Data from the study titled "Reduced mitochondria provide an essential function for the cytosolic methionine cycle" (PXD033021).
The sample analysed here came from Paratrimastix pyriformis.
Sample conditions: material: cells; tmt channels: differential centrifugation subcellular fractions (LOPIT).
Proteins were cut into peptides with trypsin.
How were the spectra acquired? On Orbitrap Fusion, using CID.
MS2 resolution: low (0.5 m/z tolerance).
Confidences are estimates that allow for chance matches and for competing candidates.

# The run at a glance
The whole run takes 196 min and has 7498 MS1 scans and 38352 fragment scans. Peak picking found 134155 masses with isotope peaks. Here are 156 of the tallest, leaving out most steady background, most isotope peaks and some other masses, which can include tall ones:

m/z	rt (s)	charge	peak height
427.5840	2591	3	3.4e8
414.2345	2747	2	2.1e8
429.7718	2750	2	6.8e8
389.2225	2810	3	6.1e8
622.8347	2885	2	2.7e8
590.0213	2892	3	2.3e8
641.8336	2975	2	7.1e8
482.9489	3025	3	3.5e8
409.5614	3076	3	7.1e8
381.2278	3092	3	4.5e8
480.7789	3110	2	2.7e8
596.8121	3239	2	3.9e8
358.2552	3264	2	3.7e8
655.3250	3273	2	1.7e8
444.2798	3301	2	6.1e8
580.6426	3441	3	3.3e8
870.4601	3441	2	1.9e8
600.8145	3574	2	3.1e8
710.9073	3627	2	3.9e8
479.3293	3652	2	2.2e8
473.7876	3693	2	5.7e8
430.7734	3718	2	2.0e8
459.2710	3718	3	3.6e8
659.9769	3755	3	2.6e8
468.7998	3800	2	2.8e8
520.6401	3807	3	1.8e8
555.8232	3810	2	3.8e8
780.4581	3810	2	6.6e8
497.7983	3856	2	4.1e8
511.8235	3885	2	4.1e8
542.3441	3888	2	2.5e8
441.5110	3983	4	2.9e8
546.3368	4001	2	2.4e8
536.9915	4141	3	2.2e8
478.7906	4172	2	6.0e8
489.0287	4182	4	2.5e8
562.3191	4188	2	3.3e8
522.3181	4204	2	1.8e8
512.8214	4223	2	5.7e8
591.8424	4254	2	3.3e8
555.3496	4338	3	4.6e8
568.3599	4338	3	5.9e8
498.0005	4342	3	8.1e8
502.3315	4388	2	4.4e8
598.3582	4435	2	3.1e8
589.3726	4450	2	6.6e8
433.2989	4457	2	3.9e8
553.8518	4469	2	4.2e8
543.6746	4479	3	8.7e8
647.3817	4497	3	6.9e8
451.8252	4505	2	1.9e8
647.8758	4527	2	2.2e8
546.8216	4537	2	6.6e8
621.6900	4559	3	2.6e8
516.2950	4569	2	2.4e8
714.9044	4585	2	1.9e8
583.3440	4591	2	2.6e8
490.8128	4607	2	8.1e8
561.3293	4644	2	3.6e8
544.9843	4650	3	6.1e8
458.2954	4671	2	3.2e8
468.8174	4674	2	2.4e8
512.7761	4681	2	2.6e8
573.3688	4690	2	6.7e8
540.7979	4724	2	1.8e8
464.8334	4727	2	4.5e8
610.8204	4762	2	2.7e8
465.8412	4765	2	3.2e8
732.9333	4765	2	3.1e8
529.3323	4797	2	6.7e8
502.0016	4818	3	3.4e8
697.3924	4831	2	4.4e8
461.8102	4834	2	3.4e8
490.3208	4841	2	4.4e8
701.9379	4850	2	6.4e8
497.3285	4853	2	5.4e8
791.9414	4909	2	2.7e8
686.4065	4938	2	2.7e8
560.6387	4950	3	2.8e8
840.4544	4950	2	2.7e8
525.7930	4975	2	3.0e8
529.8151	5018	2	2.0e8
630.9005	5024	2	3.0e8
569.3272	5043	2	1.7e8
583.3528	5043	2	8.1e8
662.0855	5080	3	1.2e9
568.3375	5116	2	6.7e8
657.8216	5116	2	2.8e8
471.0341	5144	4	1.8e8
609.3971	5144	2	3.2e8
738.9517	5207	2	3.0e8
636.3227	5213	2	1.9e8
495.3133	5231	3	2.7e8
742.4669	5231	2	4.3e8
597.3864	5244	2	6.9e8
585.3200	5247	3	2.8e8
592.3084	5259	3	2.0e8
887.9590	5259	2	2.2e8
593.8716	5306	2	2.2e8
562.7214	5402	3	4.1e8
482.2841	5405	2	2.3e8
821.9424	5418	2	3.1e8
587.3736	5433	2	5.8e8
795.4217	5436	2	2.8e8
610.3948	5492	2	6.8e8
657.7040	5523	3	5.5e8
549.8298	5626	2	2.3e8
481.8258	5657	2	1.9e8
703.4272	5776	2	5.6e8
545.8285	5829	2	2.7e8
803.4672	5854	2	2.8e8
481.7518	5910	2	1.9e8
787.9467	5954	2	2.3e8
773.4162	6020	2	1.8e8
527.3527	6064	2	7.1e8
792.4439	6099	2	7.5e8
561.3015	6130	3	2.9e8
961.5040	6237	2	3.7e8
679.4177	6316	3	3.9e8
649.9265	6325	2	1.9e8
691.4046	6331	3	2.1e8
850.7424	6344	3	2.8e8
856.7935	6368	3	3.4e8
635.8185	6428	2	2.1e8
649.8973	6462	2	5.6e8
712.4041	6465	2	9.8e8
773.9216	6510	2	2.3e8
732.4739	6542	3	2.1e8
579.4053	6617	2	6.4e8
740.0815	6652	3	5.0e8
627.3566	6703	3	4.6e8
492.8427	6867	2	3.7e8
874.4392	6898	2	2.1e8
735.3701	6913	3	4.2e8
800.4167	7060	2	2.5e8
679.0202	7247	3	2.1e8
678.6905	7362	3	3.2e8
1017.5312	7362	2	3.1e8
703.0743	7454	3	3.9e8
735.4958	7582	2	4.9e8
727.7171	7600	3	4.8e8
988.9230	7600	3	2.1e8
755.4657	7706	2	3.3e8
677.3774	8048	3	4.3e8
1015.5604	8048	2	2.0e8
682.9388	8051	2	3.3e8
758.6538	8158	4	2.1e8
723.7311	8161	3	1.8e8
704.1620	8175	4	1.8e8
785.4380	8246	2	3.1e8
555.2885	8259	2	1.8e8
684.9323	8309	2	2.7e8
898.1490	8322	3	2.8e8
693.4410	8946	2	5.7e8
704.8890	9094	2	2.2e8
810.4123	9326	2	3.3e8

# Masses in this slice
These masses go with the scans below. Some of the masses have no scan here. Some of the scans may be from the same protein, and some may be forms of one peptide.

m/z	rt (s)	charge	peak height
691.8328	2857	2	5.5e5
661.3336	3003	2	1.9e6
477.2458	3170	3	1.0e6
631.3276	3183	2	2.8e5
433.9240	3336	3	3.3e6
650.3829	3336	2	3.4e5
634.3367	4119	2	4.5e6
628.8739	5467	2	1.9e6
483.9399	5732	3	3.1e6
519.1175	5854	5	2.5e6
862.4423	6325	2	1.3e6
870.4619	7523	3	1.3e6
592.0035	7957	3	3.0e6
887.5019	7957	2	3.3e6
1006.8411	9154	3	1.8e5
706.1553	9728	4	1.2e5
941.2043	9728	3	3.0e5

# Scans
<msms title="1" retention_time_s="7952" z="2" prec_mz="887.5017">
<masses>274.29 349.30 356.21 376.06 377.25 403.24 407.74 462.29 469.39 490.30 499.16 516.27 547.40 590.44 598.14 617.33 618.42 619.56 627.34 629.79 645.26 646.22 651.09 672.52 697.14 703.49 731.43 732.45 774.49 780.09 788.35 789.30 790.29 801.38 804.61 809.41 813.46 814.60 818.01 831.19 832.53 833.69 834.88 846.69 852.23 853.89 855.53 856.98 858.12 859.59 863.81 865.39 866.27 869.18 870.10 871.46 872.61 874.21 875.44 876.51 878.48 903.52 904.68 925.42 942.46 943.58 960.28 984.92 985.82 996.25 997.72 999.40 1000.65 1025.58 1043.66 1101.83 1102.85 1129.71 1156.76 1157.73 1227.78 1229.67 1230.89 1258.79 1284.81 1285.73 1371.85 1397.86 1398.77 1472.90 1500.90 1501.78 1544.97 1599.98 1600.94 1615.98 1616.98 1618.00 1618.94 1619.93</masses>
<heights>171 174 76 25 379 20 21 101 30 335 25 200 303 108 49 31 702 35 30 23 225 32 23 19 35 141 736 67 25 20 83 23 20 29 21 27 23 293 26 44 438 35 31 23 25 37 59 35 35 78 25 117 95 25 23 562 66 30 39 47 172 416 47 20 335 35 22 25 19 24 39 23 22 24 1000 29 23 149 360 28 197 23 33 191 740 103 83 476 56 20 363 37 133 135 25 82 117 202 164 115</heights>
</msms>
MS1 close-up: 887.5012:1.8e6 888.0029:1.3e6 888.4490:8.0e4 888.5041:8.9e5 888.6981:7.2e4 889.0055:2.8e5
Best match: (+229.16)-FLGAITAPEELEVR
Confidence: almost certain, 99%
Source protein: Ubiquitin carboxyl-terminal hydrolase (PAPYR_1469, A0ABQ8UTS0)
Identified fragments: y9 = 1043.66; y12 = 1284.81; b5 = 731.43; b4 = 618.42; y7 = 871.46; y13 = 1397.86; b6 = 832.53; b7 = 903.52; b1 = 377.25; b12 = 1500.90; y10 = 1156.76; b2 = 490.30; y8 = 942.46; b3 = 547.40; b6-H2O = 814.60; y5 = 645.26; y4 = 516.27; y11 = 1227.78; b10 = 1258.79; a1 = 349.30; parent-H2O++ = 878.48; y2 = 274.29; b9 = 1129.71; a5 = 703.49; b13 = 1599.98; a4 = 590.44; y12 isotope = 1285.73; a2 = 462.29; b11 = 1371.85; b5 isotope = 732.45; y7 isotope = 872.61; y13 isotope = 1398.77; b7 isotope = 904.68; b12 isotope = 1501.78; y8 isotope = 943.58; b6 isotope = 833.69; b4 isotope = 619.56; y5 isotope = 646.22; y5-H2O = 627.34; y10 isotope = 1157.73; y6 = 774.49; b13 isotope = 1600.94; y9-H2O = 1025.58; a6 = 804.61; y8-NH3 = 925.42; a12 = 1472.90; y3 = 403.24

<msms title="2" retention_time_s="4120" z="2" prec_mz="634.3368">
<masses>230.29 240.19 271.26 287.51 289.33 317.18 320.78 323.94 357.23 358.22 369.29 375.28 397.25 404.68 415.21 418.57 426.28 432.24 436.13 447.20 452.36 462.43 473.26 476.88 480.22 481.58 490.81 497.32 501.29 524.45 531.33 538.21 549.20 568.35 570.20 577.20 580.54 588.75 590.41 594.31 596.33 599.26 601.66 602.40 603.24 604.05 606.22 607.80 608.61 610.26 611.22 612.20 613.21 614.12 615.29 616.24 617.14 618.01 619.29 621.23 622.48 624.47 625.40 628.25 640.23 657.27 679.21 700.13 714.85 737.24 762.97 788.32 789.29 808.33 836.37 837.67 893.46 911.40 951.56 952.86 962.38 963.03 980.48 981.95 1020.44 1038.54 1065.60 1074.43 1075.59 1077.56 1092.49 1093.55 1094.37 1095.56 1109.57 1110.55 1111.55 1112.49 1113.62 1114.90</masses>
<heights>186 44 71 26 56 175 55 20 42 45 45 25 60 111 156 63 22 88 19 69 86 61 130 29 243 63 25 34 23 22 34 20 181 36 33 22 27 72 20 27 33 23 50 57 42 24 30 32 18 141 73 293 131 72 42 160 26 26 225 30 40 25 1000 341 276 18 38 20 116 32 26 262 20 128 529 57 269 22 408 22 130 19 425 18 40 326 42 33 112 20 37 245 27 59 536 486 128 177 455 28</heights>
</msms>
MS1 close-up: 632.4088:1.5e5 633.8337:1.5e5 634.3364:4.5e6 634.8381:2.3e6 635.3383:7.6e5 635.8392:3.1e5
Best match: (+229.16)-SYC(+57.02)PVGSLR
Confidence: almost certain, 99%
Source protein: ATP-binding cassette sub-family D member 3 (PAPYR_2517, A0ABQ8UTL4)
Identified fragments: parent-H2O++ = 625.40; b5 = 836.37; b7 = 980.48; y8 = 951.56; y6 = 628.25; a3 = 612.20; b3 = 640.23; b6 = 893.46; y7 = 788.32; b8 = 1093.55; b2 = 480.22; b1 = 317.18; y4-NH3 = 415.21; y6-H2O = 610.26; b7-H2O = 962.38; b8-H2O = 1075.59; y4 = 432.24; a2 = 452.36; y6-H2O isotope = 611.22; y3-NH3 = 358.22; y3-H2O = 357.23; y5 = 531.33; b4 = 737.24; b8 isotope = 1094.37; y3 = 375.28; y7 isotope = 789.29

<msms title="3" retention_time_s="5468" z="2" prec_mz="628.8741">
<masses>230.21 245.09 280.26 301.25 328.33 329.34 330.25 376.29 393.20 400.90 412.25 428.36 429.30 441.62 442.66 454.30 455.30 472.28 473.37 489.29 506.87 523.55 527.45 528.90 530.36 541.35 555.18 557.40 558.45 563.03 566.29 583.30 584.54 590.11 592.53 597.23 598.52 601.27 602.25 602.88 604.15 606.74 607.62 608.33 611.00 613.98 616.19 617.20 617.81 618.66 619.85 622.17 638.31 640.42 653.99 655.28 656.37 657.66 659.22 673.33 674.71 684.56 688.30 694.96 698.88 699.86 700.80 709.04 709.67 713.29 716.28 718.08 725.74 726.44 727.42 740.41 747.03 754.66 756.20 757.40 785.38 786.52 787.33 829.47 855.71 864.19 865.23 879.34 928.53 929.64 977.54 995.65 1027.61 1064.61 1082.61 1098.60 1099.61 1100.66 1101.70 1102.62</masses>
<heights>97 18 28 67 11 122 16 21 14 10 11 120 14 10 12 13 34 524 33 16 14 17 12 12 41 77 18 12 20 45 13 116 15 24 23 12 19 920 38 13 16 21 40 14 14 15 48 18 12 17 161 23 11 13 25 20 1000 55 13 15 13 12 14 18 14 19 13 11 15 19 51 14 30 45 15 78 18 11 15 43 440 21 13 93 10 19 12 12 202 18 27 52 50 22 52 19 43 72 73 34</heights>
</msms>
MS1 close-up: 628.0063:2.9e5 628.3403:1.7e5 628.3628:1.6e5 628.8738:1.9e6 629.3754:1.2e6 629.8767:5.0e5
Best match: (+229.16)-VVLDEPLSR
Confidence: almost certain, 99%
Source protein: Neopullulanase 2 (PAPYR_9306, A0ABQ8UE99)
Identified fragments: b4 = 656.37; y5 = 601.27; y4 = 472.28; b5 = 785.38; y8 = 928.53; parent-H2O++ = 619.85; b1 = 329.34; b2 = 428.36; y5-H2O = 583.30; y7 = 829.47; b3 = 541.35; b8 = 1082.61; b7 = 995.65; y6 = 716.28; y5 isotope = 602.25; y4-NH3 = 455.30; y4 isotope = 473.37; b7-H2O = 977.54; b8-H2O = 1064.61; b5 isotope = 786.52; y8 isotope = 929.64; b2 isotope = 429.30

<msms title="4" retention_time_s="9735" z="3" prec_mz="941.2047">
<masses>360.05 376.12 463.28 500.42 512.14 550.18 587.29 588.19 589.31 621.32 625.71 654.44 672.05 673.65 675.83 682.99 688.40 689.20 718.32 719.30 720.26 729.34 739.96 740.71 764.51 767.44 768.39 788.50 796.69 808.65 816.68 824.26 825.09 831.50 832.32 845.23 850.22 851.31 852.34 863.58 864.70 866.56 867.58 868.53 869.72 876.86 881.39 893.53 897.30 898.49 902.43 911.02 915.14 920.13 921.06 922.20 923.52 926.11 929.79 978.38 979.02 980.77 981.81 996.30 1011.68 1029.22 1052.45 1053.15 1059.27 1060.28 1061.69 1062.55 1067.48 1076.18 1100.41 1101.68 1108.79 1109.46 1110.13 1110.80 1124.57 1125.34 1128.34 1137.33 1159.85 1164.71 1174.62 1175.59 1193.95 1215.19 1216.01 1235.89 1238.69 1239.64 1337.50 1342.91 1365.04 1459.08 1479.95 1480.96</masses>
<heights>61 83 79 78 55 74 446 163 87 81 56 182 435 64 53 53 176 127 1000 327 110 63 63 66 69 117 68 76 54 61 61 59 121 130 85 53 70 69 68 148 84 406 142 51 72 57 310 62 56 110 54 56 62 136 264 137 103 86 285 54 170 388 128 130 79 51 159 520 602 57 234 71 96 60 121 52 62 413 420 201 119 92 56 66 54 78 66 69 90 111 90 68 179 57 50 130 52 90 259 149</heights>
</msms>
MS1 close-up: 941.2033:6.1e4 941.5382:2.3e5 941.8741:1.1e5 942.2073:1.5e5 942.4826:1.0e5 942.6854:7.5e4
Best match: (+229.16)-VLLVLVNPSEADPALDDLPASSK(+229.16)
Confidence: almost certain, 99%
Source protein: Uncharacterized protein (PAPYR_8357, A0ABQ8UE69)
Identified fragments: y5 = 718.32; y11++ = 672.05; b6 = 866.56; b7 = 980.77; y5 isotope = 719.30; b15++ = 881.39; b16-H2O++ = 929.79; b12 = 1479.95; y8 = 1061.69; b4 = 654.44; b12 isotope = 1480.96; b6 isotope = 867.58; y6 = 831.50; b17++ = 996.30; y11 = 1342.91; b7 isotope = 981.81; b5 = 767.44; y6 isotope = 832.32; y1 = 376.12; y4 = 621.32; y2 = 463.28; b9 = 1164.71; y8 isotope = 1062.55; b5 isotope = 768.39; b12++ = 740.71; y9 = 1174.62; y12++ = 729.34; b11++ = 682.99; b11 = 1365.04

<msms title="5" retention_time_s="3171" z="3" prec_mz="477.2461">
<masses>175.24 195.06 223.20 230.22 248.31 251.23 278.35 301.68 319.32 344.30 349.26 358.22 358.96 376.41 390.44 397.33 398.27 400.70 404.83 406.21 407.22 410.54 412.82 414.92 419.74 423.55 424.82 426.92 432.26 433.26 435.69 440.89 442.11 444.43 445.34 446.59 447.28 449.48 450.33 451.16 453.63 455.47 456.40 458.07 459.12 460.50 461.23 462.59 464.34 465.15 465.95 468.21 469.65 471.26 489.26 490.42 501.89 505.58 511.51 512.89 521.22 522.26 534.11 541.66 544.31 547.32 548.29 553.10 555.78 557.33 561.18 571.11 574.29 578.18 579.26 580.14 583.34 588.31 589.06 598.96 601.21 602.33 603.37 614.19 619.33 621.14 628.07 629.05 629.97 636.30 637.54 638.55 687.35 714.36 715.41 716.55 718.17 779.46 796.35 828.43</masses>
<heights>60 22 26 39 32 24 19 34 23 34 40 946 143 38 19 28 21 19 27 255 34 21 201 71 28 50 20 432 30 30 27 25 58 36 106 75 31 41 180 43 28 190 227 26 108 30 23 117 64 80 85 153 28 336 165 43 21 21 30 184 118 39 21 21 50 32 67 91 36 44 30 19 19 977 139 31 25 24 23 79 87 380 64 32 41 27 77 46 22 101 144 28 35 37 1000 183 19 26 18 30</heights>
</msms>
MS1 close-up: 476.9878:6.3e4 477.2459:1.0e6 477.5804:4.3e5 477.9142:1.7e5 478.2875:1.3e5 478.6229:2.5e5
Best match: (+229.16)-QMLLHGDAC(+57.02)R
Confidence: almost certain, 99%
Source protein: Neopullulanase 2 (PAPYR_9306, A0ABQ8UE99)
Identified fragments: b4 = 715.41; y5 = 578.18; b1 or y6++ = 358.22; b5++ = 426.92; b3 = 602.33; y3 = 406.21; b6++ = 455.47; b7++ = 512.89; b4 isotope = 716.55; b2 = 489.26; y5 isotope = 579.26; y4 = 521.22; b3 isotope = 603.37; b2 isotope = 490.42; y4 isotope = 522.26; y3 isotope = 407.22; y7 = 828.43; a2 = 461.23

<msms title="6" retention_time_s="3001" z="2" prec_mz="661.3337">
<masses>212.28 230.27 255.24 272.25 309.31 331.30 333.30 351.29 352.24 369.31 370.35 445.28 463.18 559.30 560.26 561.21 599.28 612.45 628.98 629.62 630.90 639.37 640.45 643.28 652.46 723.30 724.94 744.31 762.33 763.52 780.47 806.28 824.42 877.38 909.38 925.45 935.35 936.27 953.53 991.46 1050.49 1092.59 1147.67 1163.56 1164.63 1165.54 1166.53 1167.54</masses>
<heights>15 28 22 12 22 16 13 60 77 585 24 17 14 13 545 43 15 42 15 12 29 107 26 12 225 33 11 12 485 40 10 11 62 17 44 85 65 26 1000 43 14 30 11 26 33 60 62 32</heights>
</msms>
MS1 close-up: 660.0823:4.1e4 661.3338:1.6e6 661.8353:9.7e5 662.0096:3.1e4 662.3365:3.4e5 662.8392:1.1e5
Best match: (+229.16)-TNDYTEPPR
Confidence: almost certain, 99%
Source protein: PARP (PAPYR_2628, A0ABQ8UUE4)
Identified fragments: b6 = 953.53; y3 = 369.31; b3 = 560.26; y6 = 762.33; parent-H2O++ = 652.46; a6 = 925.45; y3-NH3 = 352.24; b6-H2O = 935.35; b5 = 824.42; y3-H2O = 351.29; y8 = 991.46; b3 isotope = 561.21; y6 isotope = 763.52; b4 = 723.30; b6-H2O isotope = 936.27; y3 isotope = 370.35; y2-NH3 = 255.24; b7 = 1050.49

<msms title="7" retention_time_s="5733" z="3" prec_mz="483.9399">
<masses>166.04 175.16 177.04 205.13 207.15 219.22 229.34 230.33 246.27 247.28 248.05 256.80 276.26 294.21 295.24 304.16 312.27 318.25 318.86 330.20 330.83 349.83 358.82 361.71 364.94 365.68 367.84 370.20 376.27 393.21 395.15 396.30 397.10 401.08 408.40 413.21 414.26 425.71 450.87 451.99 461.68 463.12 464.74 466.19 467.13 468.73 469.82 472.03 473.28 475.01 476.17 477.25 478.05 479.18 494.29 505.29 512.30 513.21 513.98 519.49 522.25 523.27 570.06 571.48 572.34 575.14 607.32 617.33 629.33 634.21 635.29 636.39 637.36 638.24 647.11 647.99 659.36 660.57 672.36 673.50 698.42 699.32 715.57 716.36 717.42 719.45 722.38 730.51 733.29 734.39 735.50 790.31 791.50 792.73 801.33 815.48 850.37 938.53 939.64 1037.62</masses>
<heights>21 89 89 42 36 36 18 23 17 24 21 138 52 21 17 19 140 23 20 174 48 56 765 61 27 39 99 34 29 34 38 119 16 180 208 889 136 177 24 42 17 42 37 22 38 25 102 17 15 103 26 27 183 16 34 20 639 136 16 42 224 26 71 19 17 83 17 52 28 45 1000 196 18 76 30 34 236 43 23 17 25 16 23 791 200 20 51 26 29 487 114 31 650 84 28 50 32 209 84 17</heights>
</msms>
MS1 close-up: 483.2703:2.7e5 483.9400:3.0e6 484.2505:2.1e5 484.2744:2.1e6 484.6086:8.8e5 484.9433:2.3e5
Best match: (+229.16)-YELVGFVTHR
Confidence: almost certain, 99%
Source protein: Ubiquitin carboxyl-terminal hydrolase (PAPYR_1469, A0ABQ8UTS0)
Identified fragments: b3 = 635.29; y3 = 413.21; y6 = 716.36; y6++ = 358.82; b5 = 791.50; y4 = 512.30; b4 = 734.39; y5 = 659.36; b2 = 522.25; b6 = 938.53; y7++ = 408.40; y6 isotope = 717.42; b3 isotope = 636.39; parent-H2O+++ = 478.05; y5++ = 330.20; y2 = 312.27; y4++ = 256.80; y3 isotope = 414.26; y4 isotope = 513.21; b5++ = 396.30; b4 isotope = 735.50; b6++ = 469.82; b4++ = 367.84; y1 = 175.16; b6 isotope = 939.64; b3-H2O = 617.33; y7 = 815.48; y8++ = 464.74; y3++ = 207.15; b1 = 393.21; b2 isotope = 523.27; y2-H2O = 294.21; b7 = 1037.62

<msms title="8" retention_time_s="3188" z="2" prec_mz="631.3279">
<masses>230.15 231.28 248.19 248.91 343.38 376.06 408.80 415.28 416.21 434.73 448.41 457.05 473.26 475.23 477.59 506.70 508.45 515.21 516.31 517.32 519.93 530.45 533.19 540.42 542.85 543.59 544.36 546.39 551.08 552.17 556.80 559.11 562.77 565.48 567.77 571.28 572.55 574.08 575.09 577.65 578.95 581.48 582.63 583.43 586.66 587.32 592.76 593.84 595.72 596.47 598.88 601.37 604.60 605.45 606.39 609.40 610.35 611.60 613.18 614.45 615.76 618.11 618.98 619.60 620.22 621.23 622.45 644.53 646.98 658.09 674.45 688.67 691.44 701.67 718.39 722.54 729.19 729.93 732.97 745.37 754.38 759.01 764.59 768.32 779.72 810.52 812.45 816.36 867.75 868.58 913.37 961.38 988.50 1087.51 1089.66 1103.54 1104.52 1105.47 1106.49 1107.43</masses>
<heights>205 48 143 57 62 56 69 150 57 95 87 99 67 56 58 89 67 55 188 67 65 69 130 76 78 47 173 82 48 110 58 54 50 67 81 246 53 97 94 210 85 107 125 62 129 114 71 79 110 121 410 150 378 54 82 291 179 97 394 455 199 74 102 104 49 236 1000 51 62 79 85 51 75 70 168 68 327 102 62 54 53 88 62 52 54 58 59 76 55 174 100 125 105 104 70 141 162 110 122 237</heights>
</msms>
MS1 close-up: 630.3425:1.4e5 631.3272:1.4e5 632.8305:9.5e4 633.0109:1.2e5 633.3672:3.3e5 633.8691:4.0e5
Best match: (+229.16)-AGWGGAPSSSR
Confidence: almost certain, 99%
Source protein: RNA recognition motif (PAPYR_305, A0ABQ8UZQ8)
Identified fragments: parent-H2O++ = 622.45; y6 = 604.60; b6 = 729.19; a3 or y5-NH3 = 516.31; b3 = 544.36; y8 = 718.39; b4 = 601.37; y5 = 533.19; y10 = 961.38; y6-NH3 = 587.32; b10 = 1087.51; b8 = 913.37; y5-H2O = 515.21; y6 isotope = 605.45

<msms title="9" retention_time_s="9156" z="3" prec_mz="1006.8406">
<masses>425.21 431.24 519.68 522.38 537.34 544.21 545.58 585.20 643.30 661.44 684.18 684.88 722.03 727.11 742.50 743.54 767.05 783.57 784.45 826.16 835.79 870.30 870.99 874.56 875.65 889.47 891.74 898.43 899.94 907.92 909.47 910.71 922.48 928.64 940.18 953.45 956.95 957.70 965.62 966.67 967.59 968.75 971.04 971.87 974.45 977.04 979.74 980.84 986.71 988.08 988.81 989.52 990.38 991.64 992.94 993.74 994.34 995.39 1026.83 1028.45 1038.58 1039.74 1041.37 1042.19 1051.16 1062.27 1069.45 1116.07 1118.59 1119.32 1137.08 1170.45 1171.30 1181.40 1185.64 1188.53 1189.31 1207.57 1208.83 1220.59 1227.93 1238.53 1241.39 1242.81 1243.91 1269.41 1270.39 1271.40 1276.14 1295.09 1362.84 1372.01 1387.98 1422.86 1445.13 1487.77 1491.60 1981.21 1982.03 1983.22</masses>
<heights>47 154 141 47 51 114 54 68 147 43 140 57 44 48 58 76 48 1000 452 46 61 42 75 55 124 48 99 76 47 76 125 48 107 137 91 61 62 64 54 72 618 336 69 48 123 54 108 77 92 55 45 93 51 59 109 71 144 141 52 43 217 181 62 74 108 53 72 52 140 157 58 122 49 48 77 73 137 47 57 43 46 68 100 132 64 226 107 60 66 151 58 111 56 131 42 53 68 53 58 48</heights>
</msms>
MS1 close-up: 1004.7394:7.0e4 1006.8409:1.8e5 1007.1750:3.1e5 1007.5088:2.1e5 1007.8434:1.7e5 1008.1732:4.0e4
Best match: (+229.16)-LLEVVPNC(+57.02)SDMC(+57.02)EGFAPQVVLGQAR
Confidence: almost certain, 99%
Source protein: Uncharacterized protein (PAPYR_5217, A0ABQ8UI76)
Identified fragments: b5 = 783.57; y9 = 967.59; b5 isotope = 784.45; y9 isotope = 968.75; y10 = 1038.58; y10 isotope = 1039.74; y4 = 431.24; b21++ = 1295.09; y6 = 643.30; b7 = 994.34; y10++ = 519.68; b4 = 684.18; y20++ = 1118.59; y12 = 1242.81; b24++ = 1422.86; y5 = 544.21; y11 = 1185.64; b19++ = 1188.53; y12 isotope = 1243.91; y7 = 742.50; b11 = 1487.77

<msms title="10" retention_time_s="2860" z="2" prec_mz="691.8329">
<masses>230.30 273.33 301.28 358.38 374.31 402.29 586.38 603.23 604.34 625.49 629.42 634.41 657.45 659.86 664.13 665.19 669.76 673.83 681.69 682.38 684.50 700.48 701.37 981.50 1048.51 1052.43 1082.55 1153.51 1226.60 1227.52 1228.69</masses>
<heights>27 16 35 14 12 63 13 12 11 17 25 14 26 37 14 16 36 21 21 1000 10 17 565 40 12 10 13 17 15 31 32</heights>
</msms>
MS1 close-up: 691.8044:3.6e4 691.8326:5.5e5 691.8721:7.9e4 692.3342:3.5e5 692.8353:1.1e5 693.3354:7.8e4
Best match: (+229.16)-ATPSDPSYC(+57.02)R
Confidence: almost certain, 99%
Source protein: SHSP domain-containing protein (PAPYR_4162, A0ABQ8UQZ0)
Identified fragments: y5 = 682.38; b5 = 701.37; b2 = 402.29; y8 = 981.50; b1 = 301.28; b4 = 586.38; a2 = 374.31

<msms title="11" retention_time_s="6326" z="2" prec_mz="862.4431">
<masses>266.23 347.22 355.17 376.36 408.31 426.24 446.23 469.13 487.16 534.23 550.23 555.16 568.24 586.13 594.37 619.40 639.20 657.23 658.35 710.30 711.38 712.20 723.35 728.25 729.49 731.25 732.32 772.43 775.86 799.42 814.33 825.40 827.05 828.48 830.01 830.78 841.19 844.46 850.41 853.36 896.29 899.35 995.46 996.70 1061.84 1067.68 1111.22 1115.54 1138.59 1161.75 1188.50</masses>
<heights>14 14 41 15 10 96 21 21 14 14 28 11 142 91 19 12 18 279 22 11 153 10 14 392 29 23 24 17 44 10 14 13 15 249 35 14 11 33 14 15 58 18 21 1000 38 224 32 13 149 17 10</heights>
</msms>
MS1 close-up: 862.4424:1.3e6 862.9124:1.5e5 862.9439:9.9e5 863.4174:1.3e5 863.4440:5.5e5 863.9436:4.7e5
Best match: (+42.01)-MEPSVAAPAPPEEK(+229.16)
Confidence: almost certain, 99%
Source protein: Uncharacterized protein (PAPYR_1859, A0ABQ8URG2)
Identified fragments: y7 = 996.70; b7 = 728.25; b6 = 657.23; y5 = 828.48; y8 = 1067.68; y12++ = 711.38; y9 = 1138.59; b5-H2O = 568.24; b5 = 586.13; b9 = 896.29; y13++ = 775.86; y4 = 731.25; b6 isotope = 658.35; b4-H2O = 469.13

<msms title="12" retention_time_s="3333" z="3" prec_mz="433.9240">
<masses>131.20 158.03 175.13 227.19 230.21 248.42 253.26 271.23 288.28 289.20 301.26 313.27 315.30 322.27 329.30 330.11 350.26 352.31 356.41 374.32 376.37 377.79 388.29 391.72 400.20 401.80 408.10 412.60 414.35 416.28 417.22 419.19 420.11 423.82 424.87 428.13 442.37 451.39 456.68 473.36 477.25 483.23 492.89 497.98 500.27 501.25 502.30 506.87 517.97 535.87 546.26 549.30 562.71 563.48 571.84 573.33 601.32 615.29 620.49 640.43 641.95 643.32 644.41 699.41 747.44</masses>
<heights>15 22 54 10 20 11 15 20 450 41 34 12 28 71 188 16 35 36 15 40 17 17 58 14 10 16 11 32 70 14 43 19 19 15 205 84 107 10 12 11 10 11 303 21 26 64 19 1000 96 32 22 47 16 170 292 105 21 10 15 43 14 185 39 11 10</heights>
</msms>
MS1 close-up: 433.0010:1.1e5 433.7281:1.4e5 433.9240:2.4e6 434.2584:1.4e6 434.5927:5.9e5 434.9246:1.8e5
Best match: (+229.16)-ASLRPEELR
Confidence: almost certain, 98%
Source protein: ATP-binding cassette sub-family D member 3 (PAPYR_2517, A0ABQ8UTL4)
Identified fragments: b7++ = 506.87; y2 = 288.28; b4++ = 329.30; y5 = 643.32; b8++ = 563.48; b6++ = 442.37; parent-H2O+++ = 428.13; y5++ = 322.27; b3 = 501.25; b2 = 388.29; y1 = 175.13; y3 = 417.22; b4-NH3 = 640.43; y5 isotope = 644.41; b1 = 301.26; y8++ = 500.27; y4 = 546.26; b3 isotope = 502.30

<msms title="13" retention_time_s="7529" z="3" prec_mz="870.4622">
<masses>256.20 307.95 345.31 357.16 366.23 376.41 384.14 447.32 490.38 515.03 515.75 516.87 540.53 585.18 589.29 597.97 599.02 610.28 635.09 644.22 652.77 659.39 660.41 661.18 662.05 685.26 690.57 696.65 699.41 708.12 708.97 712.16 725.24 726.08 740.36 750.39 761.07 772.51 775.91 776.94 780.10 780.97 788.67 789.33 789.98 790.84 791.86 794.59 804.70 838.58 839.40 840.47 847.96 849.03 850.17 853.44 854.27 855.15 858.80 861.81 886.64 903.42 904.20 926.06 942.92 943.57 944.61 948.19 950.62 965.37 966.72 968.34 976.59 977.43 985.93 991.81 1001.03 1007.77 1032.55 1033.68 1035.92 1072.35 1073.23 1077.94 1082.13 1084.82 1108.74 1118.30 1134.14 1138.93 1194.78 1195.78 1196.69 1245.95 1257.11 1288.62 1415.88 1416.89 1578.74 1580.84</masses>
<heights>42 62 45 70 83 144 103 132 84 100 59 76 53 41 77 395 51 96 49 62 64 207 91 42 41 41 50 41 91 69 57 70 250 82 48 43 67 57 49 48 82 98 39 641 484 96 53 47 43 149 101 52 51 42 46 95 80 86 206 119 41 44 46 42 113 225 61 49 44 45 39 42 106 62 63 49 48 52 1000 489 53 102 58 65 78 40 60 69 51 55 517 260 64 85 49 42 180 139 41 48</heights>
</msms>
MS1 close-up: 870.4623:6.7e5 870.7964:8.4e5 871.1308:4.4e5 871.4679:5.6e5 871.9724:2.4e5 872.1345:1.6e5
Best match: (+229.16)-ALSGTPFEPGTQPMQIDYAK(+229.16)
Confidence: almost certain, 99%
Source protein: RNA recognition motif (PAPYR_305, A0ABQ8UZQ8)
Identified fragments: b8 = 1032.55; y12++ = 789.33; y8 = 1194.78; b8 isotope = 1033.68; y8++ = 597.97; y8 isotope = 1195.78; y4 = 725.24; b5 = 659.39; b12 = 1415.88; y5 = 838.58; y1 = 376.41; b12 isotope = 1416.89; y2 = 447.32; b16++ = 942.92; y5 isotope = 839.40; y3 = 610.28; b12-H2O++ = 699.41; b5 isotope = 660.41; y4 isotope = 726.08; b18++ = 1082.13; b7 = 903.42; y6 = 966.72

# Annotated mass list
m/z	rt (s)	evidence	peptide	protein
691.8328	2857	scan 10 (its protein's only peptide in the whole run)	(+229.16)-ATPSDPSYC(+57.02)R	SHSP domain-containing protein (A0ABQ8UQZ0) (rests on one peptide)
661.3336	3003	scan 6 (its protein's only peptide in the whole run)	(+229.16)-TNDYTEPPR	PARP (A0ABQ8UUE4) (rests on one peptide)
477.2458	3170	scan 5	(+229.16)-QMLLHGDAC(+57.02)R	Neopullulanase 2 (A0ABQ8UE99)
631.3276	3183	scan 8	(+229.16)-AGWGGAPSSSR	RNA recognition motif (A0ABQ8UZQ8)
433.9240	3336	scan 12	(+229.16)-ASLRPEELR	ATP-binding cassette sub-family D member 3 (A0ABQ8UTL4)
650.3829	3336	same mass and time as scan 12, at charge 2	(+229.16)-ASLRPEELR	ATP-binding cassette sub-family D member 3 (A0ABQ8UTL4)
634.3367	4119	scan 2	(+229.16)-SYC(+57.02)PVGSLR	ATP-binding cassette sub-family D member 3 (A0ABQ8UTL4)
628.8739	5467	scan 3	(+229.16)-VVLDEPLSR	Neopullulanase 2 (A0ABQ8UE99)
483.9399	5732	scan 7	(+229.16)-YELVGFVTHR	Ubiquitin carboxyl-terminal hydrolase (A0ABQ8UTS0)
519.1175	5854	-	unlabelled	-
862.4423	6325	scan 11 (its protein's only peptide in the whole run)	(+42.01)-MEPSVAAPAPPEEK(+229.16)	Uncharacterized protein (A0ABQ8URG2) (rests on one peptide)
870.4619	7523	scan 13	(+229.16)-ALSGTPFEPGTQPMQIDYAK(+229.16)	RNA recognition motif (A0ABQ8UZQ8)
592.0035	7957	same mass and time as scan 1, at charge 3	(+229.16)-FLGAITAPEELEVR	Ubiquitin carboxyl-terminal hydrolase (A0ABQ8UTS0)
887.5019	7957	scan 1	(+229.16)-FLGAITAPEELEVR	Ubiquitin carboxyl-terminal hydrolase (A0ABQ8UTS0)
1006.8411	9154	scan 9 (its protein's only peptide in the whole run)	(+229.16)-LLEVVPNC(+57.02)SDMC(+57.02)EGFAPQVVLGQAR	Uncharacterized protein (A0ABQ8UI76) (rests on one peptide)
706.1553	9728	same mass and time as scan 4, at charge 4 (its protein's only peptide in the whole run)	(+229.16)-VLLVLVNPSEADPALDDLPASSK(+229.16)	Uncharacterized protein (A0ABQ8UE69) (rests on one peptide)
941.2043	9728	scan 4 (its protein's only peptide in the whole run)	(+229.16)-VLLVLVNPSEADPALDDLPASSK(+229.16)	Uncharacterized protein (A0ABQ8UE69) (rests on one peptide)

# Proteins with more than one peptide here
- Scans 1 and 7: 2 peptides of Ubiquitin carboxyl-terminal hydrolase (PAPYR_1469, A0ABQ8UTS0). These scans cover residues 566-579 and 793-802 of its 849 residues.
- Scans 2 and 12: 2 peptides of ATP-binding cassette sub-family D member 3 (PAPYR_2517, A0ABQ8UTL4). These scans cover residues 541-549 and 746-754 of its 1030 residues.
- Scans 3 and 5: 2 peptides of Neopullulanase 2 (PAPYR_9306, A0ABQ8UE99). These scans cover residues 82-90 and 216-225 of its 1003 residues.
- Scans 8 and 13: 2 peptides of RNA recognition motif (PAPYR_305, A0ABQ8UZQ8). These scans cover residues 223-233 and 307-326 of its 343 residues.